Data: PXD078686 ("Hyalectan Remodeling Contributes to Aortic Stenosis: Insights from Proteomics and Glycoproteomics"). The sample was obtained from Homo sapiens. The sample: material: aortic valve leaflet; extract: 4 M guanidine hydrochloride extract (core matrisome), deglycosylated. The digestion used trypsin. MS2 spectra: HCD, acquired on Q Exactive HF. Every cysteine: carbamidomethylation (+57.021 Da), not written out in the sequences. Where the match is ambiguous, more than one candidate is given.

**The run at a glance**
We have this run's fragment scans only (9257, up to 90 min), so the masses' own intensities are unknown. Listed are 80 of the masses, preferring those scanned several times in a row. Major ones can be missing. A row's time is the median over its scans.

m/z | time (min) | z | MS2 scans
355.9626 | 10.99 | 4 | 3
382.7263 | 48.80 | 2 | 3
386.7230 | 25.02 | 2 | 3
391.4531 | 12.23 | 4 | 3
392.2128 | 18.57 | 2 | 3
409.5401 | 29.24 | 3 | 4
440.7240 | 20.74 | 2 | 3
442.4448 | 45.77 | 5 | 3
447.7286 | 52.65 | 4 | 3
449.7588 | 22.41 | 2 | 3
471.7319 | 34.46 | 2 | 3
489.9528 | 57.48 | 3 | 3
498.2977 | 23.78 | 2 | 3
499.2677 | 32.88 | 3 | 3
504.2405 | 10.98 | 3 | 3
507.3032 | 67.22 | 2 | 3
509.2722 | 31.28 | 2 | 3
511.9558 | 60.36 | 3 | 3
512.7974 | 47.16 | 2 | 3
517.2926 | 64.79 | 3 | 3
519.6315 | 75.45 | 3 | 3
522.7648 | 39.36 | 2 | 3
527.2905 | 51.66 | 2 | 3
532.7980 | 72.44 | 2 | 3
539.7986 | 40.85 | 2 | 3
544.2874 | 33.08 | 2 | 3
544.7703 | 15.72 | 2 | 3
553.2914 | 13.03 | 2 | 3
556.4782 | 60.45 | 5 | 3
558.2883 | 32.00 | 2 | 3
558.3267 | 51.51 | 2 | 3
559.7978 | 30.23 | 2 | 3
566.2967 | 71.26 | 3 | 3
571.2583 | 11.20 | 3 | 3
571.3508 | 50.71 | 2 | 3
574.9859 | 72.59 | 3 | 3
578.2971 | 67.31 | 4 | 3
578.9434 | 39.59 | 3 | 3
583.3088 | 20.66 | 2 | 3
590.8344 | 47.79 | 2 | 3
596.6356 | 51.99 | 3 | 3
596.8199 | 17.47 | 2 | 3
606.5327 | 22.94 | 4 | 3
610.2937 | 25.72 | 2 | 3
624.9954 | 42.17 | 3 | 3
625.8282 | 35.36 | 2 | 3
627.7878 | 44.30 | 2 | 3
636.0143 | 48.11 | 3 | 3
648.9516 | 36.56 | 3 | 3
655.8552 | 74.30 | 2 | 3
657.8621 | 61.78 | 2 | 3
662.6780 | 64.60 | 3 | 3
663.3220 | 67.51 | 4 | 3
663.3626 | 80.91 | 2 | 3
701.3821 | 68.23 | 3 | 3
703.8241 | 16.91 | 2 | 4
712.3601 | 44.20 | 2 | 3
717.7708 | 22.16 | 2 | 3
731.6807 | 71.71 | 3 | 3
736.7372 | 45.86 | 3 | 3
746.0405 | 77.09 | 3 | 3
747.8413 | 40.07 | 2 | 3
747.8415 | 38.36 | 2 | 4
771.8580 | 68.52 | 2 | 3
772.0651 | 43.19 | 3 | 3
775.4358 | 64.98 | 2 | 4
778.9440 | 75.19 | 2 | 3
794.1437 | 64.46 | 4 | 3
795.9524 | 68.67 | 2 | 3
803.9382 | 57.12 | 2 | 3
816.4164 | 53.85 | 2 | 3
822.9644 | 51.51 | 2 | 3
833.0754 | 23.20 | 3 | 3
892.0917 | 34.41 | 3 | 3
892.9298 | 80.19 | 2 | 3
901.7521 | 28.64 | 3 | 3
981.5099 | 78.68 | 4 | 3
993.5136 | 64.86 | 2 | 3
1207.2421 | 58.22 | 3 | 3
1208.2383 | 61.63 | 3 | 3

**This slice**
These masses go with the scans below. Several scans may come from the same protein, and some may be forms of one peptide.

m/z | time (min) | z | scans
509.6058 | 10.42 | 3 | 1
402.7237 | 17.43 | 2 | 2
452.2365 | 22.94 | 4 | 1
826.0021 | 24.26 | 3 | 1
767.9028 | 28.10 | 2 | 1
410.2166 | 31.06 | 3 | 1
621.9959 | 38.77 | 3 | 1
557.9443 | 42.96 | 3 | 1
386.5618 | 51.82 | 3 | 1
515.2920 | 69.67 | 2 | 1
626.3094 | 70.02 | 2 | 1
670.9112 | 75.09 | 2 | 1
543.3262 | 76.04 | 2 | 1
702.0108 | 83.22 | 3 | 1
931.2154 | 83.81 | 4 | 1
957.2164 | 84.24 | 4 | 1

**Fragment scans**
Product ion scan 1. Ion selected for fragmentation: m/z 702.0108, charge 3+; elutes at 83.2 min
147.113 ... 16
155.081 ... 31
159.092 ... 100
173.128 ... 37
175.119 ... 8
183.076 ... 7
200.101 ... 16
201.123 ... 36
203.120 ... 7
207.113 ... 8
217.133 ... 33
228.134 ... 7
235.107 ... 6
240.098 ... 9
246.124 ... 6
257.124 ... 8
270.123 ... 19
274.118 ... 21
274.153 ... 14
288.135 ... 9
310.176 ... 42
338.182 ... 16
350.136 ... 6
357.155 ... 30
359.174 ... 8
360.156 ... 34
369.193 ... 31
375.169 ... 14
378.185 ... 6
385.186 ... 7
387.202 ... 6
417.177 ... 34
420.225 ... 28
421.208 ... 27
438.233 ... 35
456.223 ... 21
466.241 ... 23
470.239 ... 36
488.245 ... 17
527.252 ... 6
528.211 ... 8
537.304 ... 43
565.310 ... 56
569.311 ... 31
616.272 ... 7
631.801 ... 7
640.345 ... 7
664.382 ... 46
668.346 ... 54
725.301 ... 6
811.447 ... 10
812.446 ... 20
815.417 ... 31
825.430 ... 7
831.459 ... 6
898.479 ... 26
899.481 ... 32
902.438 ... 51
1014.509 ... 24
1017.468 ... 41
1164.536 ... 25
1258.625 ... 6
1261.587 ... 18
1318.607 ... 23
Ion assignments:
147.113,y_1 +K
310.176,y_2 +Y
438.233,y_3 +Q
537.304,y_4 +V
668.346,y_5 +M
815.417,y_6 +F
902.438,y_7 +S
1017.468,y_8 +D
1164.536,y_9 +F
1261.587,y_10 +P
1318.607,y_11 +G
201.123,b_2 +LS
387.202,b_3 +W
488.245,b_4 +T
420.225,y_3-H2O
421.208,y_3-NH3
369.193,b_3-H2O
470.239,b_4-H2O
569.311,b_5-H2O
640.345,b_6-H2O
825.430,b_8-H2O
173.128,a_2
155.081,internal GP
200.101,internal AQ
207.113,internal SF-CO
228.134,internal VQ
235.107,internal SF
246.124,internal SW-CO
257.124,internal AQG
270.123,internal WT-H2O
274.118,internal SW
288.135,internal WT
350.136,internal FDS
359.174,internal MVQ
360.156,internal PFD
378.185,internal FMV
417.177,internal GPFD
159.092,immonium W
Matches:
* LSWTVAQGPFDSFMVQYK, 99%
From: Tenascin-X (TNXB, P22105)

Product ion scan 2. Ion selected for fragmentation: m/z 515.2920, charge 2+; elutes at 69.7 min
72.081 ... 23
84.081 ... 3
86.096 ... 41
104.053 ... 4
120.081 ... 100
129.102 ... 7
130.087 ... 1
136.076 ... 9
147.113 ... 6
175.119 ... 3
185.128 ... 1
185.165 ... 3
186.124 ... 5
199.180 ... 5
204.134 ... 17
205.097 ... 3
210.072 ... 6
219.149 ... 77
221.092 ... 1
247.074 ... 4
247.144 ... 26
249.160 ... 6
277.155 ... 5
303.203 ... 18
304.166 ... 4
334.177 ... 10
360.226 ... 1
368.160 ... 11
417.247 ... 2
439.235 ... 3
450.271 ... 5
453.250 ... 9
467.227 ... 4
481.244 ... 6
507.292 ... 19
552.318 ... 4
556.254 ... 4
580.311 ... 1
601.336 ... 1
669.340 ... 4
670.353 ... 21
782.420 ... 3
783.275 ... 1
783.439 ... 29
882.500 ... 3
Ion assignments:
147.113,y_1 +K
204.134,y_2 +G
303.203,y_3 +V
450.271,y_4 +F
507.292,y_5 +G
670.353,y_6 +Y
783.439,y_7 +L
882.500,y_8 +V
247.144,b_2 +FV
360.226,b_3 +L
580.311,b_5 +YG
129.102,y_1-H2O
130.087,y_1-NH3
186.124,y_2-H2O
219.149,a_2
552.318,a_5
205.097,internal GF
221.092,internal YG
249.160,internal LY-CO
277.155,internal LY
304.166,internal GFV
334.177,internal LYG
368.160,internal YGF
467.227,internal YGFV
481.244,internal LYGF
72.081,immonium V
84.081,immonium K-NH3
86.096,immonium L/I
120.081,immonium F
136.076,immonium Y
Matches:
* FVLYGFVGK, 99%
From: Tenascin-X (TNXB, P22105)

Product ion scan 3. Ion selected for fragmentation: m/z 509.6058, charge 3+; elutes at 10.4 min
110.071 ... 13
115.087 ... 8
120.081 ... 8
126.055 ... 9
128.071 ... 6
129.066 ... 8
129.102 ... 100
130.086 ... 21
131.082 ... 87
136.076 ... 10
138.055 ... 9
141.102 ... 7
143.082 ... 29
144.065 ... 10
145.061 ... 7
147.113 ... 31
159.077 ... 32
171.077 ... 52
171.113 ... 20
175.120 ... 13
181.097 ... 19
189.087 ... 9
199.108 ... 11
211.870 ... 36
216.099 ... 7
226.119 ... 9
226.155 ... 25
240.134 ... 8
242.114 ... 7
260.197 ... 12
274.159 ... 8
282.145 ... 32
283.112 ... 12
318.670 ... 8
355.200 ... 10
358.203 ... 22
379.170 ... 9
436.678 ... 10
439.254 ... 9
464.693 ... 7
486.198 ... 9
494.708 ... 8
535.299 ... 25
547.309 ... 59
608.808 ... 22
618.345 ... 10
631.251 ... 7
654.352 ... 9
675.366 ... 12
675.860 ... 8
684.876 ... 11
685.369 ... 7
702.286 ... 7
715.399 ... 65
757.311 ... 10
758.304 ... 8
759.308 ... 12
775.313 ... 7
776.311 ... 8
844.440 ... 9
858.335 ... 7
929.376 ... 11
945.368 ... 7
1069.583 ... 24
Ion assignments:
147.113,y_1 +K
547.309,y_5
274.159,y_5++
618.345,y_6 +A
715.399,y_7 +P
358.203,y_7++
844.440,y_8 +E
1069.583,y_10 +PK
535.299,y_10++
684.876,y_13++ +PTT
159.077,b_2 +SA
129.102,y_1-H2O
130.086,y_1-NH3
131.082,a_2
355.200,internal PKE
Matches:
* SAPTTPKEPAPTTTK, 99%
From: Proteoglycan 4 (PRG4, Q92954)

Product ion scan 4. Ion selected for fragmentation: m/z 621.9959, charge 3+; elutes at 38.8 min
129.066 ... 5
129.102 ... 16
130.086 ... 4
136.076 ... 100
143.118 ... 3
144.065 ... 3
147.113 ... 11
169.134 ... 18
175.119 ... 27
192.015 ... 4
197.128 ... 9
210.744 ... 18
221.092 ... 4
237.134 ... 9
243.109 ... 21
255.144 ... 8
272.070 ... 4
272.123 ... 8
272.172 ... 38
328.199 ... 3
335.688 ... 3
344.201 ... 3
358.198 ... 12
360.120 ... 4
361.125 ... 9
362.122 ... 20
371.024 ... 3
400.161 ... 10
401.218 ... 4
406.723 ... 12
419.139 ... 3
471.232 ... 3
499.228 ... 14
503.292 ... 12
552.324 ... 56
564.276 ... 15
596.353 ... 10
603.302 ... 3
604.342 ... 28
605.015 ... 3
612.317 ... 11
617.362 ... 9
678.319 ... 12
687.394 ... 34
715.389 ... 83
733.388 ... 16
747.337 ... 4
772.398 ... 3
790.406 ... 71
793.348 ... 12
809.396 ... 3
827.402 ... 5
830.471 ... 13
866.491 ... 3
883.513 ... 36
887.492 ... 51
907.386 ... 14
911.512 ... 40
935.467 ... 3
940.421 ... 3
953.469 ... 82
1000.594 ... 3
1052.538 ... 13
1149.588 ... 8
Ion assignments:
175.119,y_1 +R
503.292,y_4 +TQV
604.342,y_5 +T
733.388,y_6 +E
790.406,y_7 +G
953.469,y_8 +Y
1052.538,y_9 +V
1149.588,y_10 +P
552.324,b_5
715.389,b_6 +Y
358.198,b_6++
406.723,b_7++ +P
911.512,b_8 +V
772.398,y_7-H2O
935.467,y_8-H2O
237.134,b_2-NH3
687.394,a_6
883.513,a_8
169.134,internal PV-CO
197.128,internal PV
221.092,internal YG
136.076,immonium Y
Matches:
* RPALNYPVYGETTQVR, 99%
From: Proteoglycan 4 (PRG4, Q92954)

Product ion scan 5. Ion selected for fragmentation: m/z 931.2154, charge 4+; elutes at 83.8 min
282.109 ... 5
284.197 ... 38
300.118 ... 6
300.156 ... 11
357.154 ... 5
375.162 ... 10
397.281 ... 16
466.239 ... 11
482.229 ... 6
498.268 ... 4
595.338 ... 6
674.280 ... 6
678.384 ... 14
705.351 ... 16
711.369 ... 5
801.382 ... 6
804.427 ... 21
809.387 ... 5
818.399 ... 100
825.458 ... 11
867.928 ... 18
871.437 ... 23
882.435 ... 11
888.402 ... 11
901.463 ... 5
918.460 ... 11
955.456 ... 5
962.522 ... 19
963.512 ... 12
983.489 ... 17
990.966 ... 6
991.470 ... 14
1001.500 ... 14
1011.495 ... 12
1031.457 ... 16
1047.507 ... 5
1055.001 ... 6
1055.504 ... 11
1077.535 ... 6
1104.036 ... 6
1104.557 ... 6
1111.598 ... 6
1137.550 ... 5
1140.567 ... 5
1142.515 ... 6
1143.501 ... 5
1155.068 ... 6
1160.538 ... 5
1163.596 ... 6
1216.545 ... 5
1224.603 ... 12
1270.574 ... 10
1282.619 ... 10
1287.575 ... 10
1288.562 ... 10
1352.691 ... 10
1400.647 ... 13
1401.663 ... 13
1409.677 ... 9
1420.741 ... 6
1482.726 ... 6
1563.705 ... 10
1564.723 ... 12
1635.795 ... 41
Ion assignments:
466.239,y_3 +QYR
678.384,y_5 +LV
825.458,y_6 +F
962.522,y_7 +H
1077.535,y_8 +D
1224.603,y_9 +F
1352.691,y_10 +Q
1409.677,y_11 +G
705.351,y_11++
1635.795,y_13 +PE
818.399,y_13++
867.928,y_14++ +V
918.460,y_15++ +T
1011.495,y_16++ +W
1055.001,y_17++ +S
1155.068,y_19++ +SL
300.156,b_3 +LGE
1001.500,b_10
809.387,y_13-H2O++
595.338,b_6-H2O
983.489,b_10-H2O
1282.619,b_13-H2O
1482.726,b_15-H2O
282.109,internal PDS-H2O
300.118,internal PDS
357.154,internal SWT-H2O
375.162,internal SWT
674.280,internal PEGQFD
1055.504,y_17++ 13C
Matches:
* LGELTVTDATPDSLSLSWTVPEGQFDHFLVQYR, 99%
From: Tenascin-X (TNXB, P22105)

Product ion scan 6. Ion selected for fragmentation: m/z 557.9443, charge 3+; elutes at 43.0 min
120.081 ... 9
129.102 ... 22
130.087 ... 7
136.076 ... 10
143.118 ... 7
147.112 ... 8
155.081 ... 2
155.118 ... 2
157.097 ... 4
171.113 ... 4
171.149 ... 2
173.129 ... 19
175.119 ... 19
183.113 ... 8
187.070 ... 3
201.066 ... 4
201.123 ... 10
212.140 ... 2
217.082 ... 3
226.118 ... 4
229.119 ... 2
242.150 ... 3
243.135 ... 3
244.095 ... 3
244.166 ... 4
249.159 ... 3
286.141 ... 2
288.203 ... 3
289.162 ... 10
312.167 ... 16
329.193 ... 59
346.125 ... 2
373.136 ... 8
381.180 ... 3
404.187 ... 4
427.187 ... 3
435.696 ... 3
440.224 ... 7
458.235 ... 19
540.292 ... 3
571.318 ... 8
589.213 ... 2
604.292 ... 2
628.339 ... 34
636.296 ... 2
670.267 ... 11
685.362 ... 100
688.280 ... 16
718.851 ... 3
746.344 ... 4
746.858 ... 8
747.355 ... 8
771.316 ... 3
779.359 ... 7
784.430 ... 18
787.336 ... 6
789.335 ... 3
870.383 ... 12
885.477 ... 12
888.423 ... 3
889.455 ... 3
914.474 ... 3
Ion assignments:
175.119,y_1 +R
329.193,y_3 +PG
458.235,y_4 +E
571.318,y_5 +L
628.339,y_6 +G
685.362,y_7 +G
784.430,y_8 +V
885.477,y_9 +T
157.097,b_2 +VG
688.280,b_7
312.167,y_3-NH3
440.224,y_4-H2O
670.267,b_7-H2O
870.383,b_9-H2O
129.102,a_2
143.118,internal GL-CO
155.081,internal PG
171.113,internal GL
173.129,internal VT-CO
183.113,internal VT-H2O
187.070,internal GE
201.123,internal VT
217.082,internal ES
229.119,internal EV
243.135,internal LE
244.095,internal GGE
346.125,internal EES
373.136,internal GGEE
Matches:
* VGGEESEVTVGGLEPGR, 99%
From: Tenascin-X (TNXB, P22105)

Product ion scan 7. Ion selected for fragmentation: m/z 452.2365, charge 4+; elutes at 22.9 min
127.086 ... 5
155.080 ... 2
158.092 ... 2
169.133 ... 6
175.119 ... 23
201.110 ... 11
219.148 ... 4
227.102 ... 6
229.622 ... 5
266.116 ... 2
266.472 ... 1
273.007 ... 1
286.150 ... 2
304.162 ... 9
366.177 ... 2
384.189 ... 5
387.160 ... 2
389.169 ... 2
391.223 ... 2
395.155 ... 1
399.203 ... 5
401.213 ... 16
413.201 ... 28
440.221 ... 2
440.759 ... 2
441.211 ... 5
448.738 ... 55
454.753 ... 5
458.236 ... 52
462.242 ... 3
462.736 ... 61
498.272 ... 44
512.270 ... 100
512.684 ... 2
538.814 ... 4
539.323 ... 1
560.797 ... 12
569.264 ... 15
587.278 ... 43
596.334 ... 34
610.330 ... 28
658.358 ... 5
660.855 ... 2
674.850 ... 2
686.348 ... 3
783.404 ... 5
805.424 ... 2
Ion assignments:
175.119,y_1 +R
304.162,y_2 +E
401.213,y_3 +P
201.110,y_3++
458.236,y_4 +G
229.622,y_4++
587.278,y_5 +E
686.348,y_6 +V
783.404,y_7 +P
387.160,b_3 +DRD
413.201,b_7++
462.736,b_8++ +V
512.270,b_9++ +V
560.797,b_10++ +P
610.330,b_11++ +V
674.850,b_12++ +E
158.092,y_1-NH3
286.150,y_2-H2O
384.189,y_3-NH3
440.221,y_4-H2O
441.211,y_4-NH3
569.264,y_5-H2O
127.086,internal GP-CO
155.080,internal GP
227.102,internal PE
Matches:
* DRDGRPQVVPVEGPER, 99%
From: Tenascin-X (TNXB, P22105)

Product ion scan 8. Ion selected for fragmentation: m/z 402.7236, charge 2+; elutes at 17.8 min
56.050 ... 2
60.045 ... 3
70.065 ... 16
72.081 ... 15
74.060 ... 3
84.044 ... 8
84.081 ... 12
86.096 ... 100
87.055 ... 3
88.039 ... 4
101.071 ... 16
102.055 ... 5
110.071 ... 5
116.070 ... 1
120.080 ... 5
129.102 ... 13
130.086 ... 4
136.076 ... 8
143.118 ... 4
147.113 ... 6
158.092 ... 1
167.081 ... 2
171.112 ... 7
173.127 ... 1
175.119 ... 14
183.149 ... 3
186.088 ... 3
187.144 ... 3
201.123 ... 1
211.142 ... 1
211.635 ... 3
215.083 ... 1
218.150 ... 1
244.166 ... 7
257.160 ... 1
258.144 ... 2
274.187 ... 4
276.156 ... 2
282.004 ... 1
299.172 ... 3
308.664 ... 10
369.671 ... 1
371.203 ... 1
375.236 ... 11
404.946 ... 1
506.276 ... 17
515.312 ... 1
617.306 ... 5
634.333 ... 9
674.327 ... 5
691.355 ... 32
Ion assignments:
175.119,y_1 +R
274.187,y_2 +V
375.236,y_3 +T
506.276,y_4 +M
634.333,y_5 +Q
691.355,y_6 +G
171.112,b_2 +LG
299.172,b_3 +Q
158.092,y_1-NH3
257.160,y_2-NH3
617.306,y_5-NH3
308.664,y_5-H2O++
674.327,y_6-NH3
143.118,a_2
173.127,internal TV-CO
186.088,internal GQ
201.123,internal TV
72.081,immonium V
74.060,immonium T
84.044,immonium Q-NH3
86.096,immonium L/I
101.071,immonium Q
Matches:
* LGQMTVR, 99%
From: Tenascin-X (TNXB, P22105)

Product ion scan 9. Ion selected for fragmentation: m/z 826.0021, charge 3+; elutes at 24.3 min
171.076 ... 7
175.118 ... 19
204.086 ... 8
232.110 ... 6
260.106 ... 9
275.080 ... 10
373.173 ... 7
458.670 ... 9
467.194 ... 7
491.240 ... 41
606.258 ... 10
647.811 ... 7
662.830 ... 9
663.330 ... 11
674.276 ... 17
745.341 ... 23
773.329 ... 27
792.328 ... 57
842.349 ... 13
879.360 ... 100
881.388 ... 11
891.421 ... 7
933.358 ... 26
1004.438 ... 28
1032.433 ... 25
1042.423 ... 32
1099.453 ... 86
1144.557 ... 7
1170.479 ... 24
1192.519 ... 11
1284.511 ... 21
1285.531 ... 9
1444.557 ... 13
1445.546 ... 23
Ion assignments:
175.118,y_1 +R
491.240,y_4 +CGV
606.258,y_5 +D
792.328,y_7 +GE
879.360,y_8 +S
1042.423,y_9 +Y
1099.453,y_10 +G
1170.479,y_11 +A
1284.511,y_12 +N
1444.557,y_13 +C
674.276,b_6
773.329,b_7 +V
933.358,b_8 +C
467.194,b_8++
1032.433,b_9 +V
458.670,b_8-NH3++
745.341,a_7
1004.438,a_9
232.110,internal VC-CO
260.106,internal VC
275.080,internal CN
Matches:
* GRCENGVCVCNAGYSGEDCGVR, 99%
From: Tenascin-X (TNXB, P22105)

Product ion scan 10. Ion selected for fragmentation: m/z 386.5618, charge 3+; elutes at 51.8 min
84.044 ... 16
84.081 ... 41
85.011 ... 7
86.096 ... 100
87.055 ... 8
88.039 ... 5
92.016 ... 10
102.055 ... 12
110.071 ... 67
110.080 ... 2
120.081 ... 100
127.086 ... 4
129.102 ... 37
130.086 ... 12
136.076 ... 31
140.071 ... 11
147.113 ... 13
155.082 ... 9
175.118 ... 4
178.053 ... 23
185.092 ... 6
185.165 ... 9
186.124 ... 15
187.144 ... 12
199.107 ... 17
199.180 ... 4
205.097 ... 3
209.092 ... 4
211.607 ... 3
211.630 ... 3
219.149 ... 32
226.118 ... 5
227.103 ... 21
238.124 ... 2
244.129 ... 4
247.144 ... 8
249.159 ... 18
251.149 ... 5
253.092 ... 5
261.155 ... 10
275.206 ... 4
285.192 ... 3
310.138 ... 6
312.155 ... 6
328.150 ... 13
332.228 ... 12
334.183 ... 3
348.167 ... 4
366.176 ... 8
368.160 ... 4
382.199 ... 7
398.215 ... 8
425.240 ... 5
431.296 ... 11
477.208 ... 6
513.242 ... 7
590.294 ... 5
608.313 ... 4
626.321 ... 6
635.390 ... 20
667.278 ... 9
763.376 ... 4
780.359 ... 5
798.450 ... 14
Compared with scan 2, the neutral mass is about 128.09 Da heavier. Shared peaks include that scan's b_2 and y_1. Moved by the same mass: scan 2's y_2 to 332.228 (y_3 here), y_3 to 431.296 (y_4 here), y_5 to 635.390 (y_6 here), y_6 to 798.450 (y_7 here).
Ion assignments:
147.113,y_1 +K
275.206,y_2 +K
332.228,y_3 +G
431.296,y_4 +V
635.390,y_6 +GF
798.450,y_7 +Y
247.144,b_2 +FV
129.102,y_1-H2O
130.086,y_1-NH3
219.149,a_2
186.124,internal GK
205.097,internal GF
285.192,internal VGK
368.160,internal YGF
84.081,immonium K-NH3
86.096,immonium L/I
120.081,immonium F
136.076,immonium Y
Matches:
* FVLYGFVGKK, 99%
From: Tenascin-X (TNXB, P22105)

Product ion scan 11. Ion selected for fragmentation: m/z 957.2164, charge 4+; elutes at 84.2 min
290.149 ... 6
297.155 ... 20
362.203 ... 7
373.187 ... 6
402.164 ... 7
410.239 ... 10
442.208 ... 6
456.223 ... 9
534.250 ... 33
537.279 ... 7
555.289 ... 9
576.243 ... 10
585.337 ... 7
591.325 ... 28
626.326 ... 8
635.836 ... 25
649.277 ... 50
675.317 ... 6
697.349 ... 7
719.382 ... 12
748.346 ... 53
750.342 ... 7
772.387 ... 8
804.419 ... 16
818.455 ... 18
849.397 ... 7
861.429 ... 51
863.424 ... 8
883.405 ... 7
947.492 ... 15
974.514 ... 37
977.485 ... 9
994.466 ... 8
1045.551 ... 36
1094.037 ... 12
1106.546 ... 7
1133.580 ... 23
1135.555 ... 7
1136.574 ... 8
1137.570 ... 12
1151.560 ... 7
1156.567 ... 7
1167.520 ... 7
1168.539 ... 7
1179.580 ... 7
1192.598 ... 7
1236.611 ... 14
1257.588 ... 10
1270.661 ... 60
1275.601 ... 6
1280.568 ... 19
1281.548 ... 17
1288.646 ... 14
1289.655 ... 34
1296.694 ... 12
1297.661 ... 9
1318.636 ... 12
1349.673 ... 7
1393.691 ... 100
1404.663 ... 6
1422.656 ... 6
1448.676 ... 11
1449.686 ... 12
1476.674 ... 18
Ion assignments:
362.203,y_3 +QSK
534.250,y_5 +GD
649.277,y_6 +D
748.346,y_7 +V
861.429,y_8 +L
974.514,y_9 +L
1045.551,y_10 +A
1270.661,y_12 +PQ
635.836,y_12++
1275.601,b_12
1422.656,b_13 +F
456.223,b_4-H2O
555.289,b_5-H2O
626.326,b_6-H2O
1257.588,b_12-H2O
1404.663,b_13-H2O
297.155,internal PQA
373.187,internal WSV
410.239,internal PQAL
Matches:
* LSWSVAQGPFDSFVVQYEDTNGQPQALLVDGDQSK, 90%
From: Tenascin-X (TNXB, P22105) (or a close relative)

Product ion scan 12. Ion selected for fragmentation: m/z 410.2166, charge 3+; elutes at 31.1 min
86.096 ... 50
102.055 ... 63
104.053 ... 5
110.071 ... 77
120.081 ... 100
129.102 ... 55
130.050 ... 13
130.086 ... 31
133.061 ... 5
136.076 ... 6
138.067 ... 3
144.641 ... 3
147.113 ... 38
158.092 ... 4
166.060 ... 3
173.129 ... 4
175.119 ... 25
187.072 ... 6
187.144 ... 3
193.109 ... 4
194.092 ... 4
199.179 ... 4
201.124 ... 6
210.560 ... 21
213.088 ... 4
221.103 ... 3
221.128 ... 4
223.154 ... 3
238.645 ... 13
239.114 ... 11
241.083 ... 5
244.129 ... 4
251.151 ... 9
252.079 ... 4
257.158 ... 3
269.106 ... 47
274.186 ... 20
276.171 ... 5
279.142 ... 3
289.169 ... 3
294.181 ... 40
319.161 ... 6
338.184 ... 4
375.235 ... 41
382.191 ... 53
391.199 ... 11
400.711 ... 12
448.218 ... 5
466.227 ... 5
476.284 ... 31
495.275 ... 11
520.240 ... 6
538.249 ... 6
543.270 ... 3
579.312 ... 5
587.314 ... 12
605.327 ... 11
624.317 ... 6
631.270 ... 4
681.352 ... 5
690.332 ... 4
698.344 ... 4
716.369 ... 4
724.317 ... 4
Ion assignments:
175.119,y_1 +R
274.186,y_2 +V
375.235,y_3 +T
476.284,y_4 +T
238.645,y_4++
605.327,y_5 +E
269.106,b_2 +MH
382.191,b_3 +L
495.275,b_4 +L
624.317,b_5 +E
158.092,y_1-NH3
257.158,y_2-NH3
587.314,y_5-H2O
173.129,internal TV-CO
201.124,internal TV
223.154,internal HL-CO
251.151,internal HL
86.096,immonium L/I
102.055,immonium E
104.053,immonium M
110.071,immonium H
Matches:
* MHLLEETTVR, 99%
From: Tenascin-X (TNXB, P22105)

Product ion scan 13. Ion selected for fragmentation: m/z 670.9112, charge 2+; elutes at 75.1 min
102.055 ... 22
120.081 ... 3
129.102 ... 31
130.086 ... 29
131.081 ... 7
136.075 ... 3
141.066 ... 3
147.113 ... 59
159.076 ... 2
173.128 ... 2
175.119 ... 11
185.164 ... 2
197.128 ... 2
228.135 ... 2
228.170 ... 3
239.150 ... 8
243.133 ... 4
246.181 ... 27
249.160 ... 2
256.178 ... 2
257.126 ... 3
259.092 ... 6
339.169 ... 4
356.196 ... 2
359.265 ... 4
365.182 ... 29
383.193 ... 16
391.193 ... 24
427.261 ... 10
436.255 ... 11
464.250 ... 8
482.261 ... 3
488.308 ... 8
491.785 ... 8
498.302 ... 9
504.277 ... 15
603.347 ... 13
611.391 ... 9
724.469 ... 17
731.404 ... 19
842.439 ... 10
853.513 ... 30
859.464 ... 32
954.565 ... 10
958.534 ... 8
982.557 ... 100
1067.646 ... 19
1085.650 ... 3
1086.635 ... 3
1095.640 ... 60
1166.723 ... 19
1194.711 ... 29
Ion assignments:
147.113,y_1 +K
246.181,y_2 +V
359.265,y_3 +L
488.308,y_4 +E
1085.650,y_9
256.178,b_2 +VR
498.302,b_4 +LE
611.391,b_5 +I
724.469,b_6 +L
853.513,b_7 +E
427.261,b_7++
982.557,b_8 +E
491.785,b_8++
1095.640,b_9 +L
1194.711,b_10 +V
129.102,y_1-H2O
130.086,y_1-NH3
228.170,y_2-H2O
1067.646,y_9-H2O
239.150,b_2-NH3
954.565,a_8
1166.723,a_10
243.133,internal LE
259.092,internal EE
102.055,immonium E
Matches:
* VRLEILEELVK, 99%
From: Tenascin-X (TNXB, P22105)

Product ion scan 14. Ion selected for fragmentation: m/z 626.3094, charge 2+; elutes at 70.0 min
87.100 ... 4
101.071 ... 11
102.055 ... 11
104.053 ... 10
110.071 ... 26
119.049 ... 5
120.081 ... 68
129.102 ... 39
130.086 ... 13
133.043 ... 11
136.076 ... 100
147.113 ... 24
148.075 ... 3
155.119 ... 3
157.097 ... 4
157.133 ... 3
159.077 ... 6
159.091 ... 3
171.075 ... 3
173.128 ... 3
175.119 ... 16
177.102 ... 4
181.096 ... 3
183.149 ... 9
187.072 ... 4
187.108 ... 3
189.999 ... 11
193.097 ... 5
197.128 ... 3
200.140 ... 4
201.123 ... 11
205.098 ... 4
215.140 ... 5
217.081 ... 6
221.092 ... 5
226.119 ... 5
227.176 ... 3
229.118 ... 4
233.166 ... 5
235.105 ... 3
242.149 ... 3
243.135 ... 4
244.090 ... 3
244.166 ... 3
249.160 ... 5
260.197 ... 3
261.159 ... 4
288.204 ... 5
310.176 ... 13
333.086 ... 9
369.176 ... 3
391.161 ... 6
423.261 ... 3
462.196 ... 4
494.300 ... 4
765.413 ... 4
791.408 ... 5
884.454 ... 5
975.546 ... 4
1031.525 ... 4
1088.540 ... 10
Ion assignments:
147.113,y_1 +K
310.176,y_2 +Y
423.261,y_3 +L
494.300,y_4 +A
884.454,y_7 +DQF
1031.525,y_8 +F
1088.540,y_9 +G
221.092,b_2 +YG
129.102,y_1-H2O
130.086,y_1-NH3
193.097,a_2
177.102,internal GF-CO
205.098,internal GF
391.161,internal FDQ
462.196,internal DQFA
101.071,immonium Q
120.081,immonium F
136.076,immonium Y
Matches:
* YGFDQFALYK, 90%
From: Platelet glycoprotein VI (GP6, Q9HCN6)

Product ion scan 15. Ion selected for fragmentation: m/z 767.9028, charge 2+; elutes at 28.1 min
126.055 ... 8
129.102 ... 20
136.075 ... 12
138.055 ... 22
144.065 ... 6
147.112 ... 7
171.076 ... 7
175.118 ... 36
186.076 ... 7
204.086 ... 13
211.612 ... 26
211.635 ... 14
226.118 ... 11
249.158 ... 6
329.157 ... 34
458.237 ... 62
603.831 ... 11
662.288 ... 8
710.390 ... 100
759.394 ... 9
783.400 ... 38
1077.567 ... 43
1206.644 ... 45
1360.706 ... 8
Compared with scan 7, this peptide measures about 271.13 Da lighter. The peaks in common include scan 7's y_1, y_4 and y_7.
Ion assignments:
175.118,y_1 +R
458.237,y_4 +GPE
783.400,y_7 +PVE
1206.644,y_11
603.831,y_11++
710.390,y_13++ +GR
329.157,b_3 +DGR
1077.567,b_10
759.394,p-NH3++
226.118,internal PQ
Matches:
* DGRPQVVPVEGPER, 90%
From: Tenascin-X (TNXB, P22105)

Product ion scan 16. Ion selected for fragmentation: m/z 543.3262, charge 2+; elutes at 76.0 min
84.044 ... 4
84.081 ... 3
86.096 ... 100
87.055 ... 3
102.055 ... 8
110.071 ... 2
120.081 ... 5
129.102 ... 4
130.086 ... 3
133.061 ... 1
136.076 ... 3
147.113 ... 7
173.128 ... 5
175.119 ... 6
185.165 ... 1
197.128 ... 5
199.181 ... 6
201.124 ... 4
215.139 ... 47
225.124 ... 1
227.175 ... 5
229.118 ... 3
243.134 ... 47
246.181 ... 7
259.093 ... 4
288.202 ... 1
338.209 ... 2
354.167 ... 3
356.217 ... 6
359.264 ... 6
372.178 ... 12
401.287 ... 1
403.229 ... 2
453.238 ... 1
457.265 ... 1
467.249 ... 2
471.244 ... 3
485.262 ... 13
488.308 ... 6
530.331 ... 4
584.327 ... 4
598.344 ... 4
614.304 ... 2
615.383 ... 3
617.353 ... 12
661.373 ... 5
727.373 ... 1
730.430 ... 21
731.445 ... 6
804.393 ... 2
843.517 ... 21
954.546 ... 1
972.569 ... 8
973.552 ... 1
Against scan 13, the neutral mass is about 255.17 Da lighter. The peaks in common include scan 13's y_1, y_2, y_3 and y_4. Shifted by that mass: scan 13's b_4 to 243.134 (b_2 here), b_5 to 356.217 (b_3 here), b_7 to 598.344 (b_5 here).
Ion assignments:
147.113,y_1 +K
246.181,y_2 +V
359.264,y_3 +L
488.308,y_4 +E
617.353,y_5 +E
730.430,y_6 +L
843.517,y_7 +I
972.569,y_8 +E
243.134,b_2 +LE
356.217,b_3 +I
598.344,b_5 +LE
129.102,y_1-H2O
130.086,y_1-NH3
954.546,y_8-H2O
225.124,b_2-H2O
338.209,b_3-H2O
215.139,a_2
199.181,internal IL-CO
227.175,internal IL
259.093,internal EE
354.167,internal LEE-H2O
372.178,internal LEE
485.262,internal EILE
84.044,immonium E-H2O
84.081,immonium K-NH3
86.096,immonium L/I
102.055,immonium E
Matches:
* LEILEELVK, 99%
From: Tenascin-X (TNXB, P22105)
Looks chimeric with: EIIDLVLDR (2+), giving y_1 175.119, y_3 403.229, b_4 471.244, b_5 584.327, y_5 615.383

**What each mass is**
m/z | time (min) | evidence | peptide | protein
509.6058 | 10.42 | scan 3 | SAPTTPKEPAPTTTK | PRG4
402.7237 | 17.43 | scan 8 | LGQMTVR | TNXB
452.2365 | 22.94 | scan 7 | DRDGRPQVVPVEGPER | TNXB
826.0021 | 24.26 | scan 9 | GRCENGVCVCNAGYSGEDCGVR | TNXB
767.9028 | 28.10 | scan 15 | DGRPQVVPVEGPER | TNXB
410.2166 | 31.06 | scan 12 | MHLLEETTVR | TNXB
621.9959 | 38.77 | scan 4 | RPALNYPVYGETTQVR | PRG4
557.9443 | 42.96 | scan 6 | VGGEESEVTVGGLEPGR | TNXB
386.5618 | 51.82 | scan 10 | FVLYGFVGKK | TNXB
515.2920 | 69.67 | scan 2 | FVLYGFVGK | TNXB
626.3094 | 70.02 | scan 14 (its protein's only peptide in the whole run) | YGFDQFALYK | GP6 (rests on one peptide)
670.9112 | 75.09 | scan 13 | VRLEILEELVK | TNXB
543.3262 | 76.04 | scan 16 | LEILEELVK | TNXB
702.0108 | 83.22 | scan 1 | LSWTVAQGPFDSFMVQYK | TNXB
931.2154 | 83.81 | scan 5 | LGELTVTDATPDSLSLSWTVPEGQFDHFLVQYR | TNXB
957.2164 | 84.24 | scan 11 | LSWSVAQGPFDSFVVQYEDTNGQPQALLVDGDQSK | TNXB (or a close relative)

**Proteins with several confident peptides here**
- Scans 1, 2, 5, 6, 7, 8, 9, 10, 11, 12, 13, 15 and 16: 13 peptides of Tenascin-X (TNXB, P22105). These scans cover residues 105-115, 443-464, 757-766, 1128-1137, 1195-1210, 1279-1296, 1990-2022, 2141-2157, 2197-2203 and 3574-3608 of its 4244 residues. 1 of the peptides could also come from a close relative.
- Scans 3 and 4: 2 peptides of Proteoglycan 4 (PRG4, Q92954). These scans cover residues 373-387 and 1285-1300 of its 1404 residues.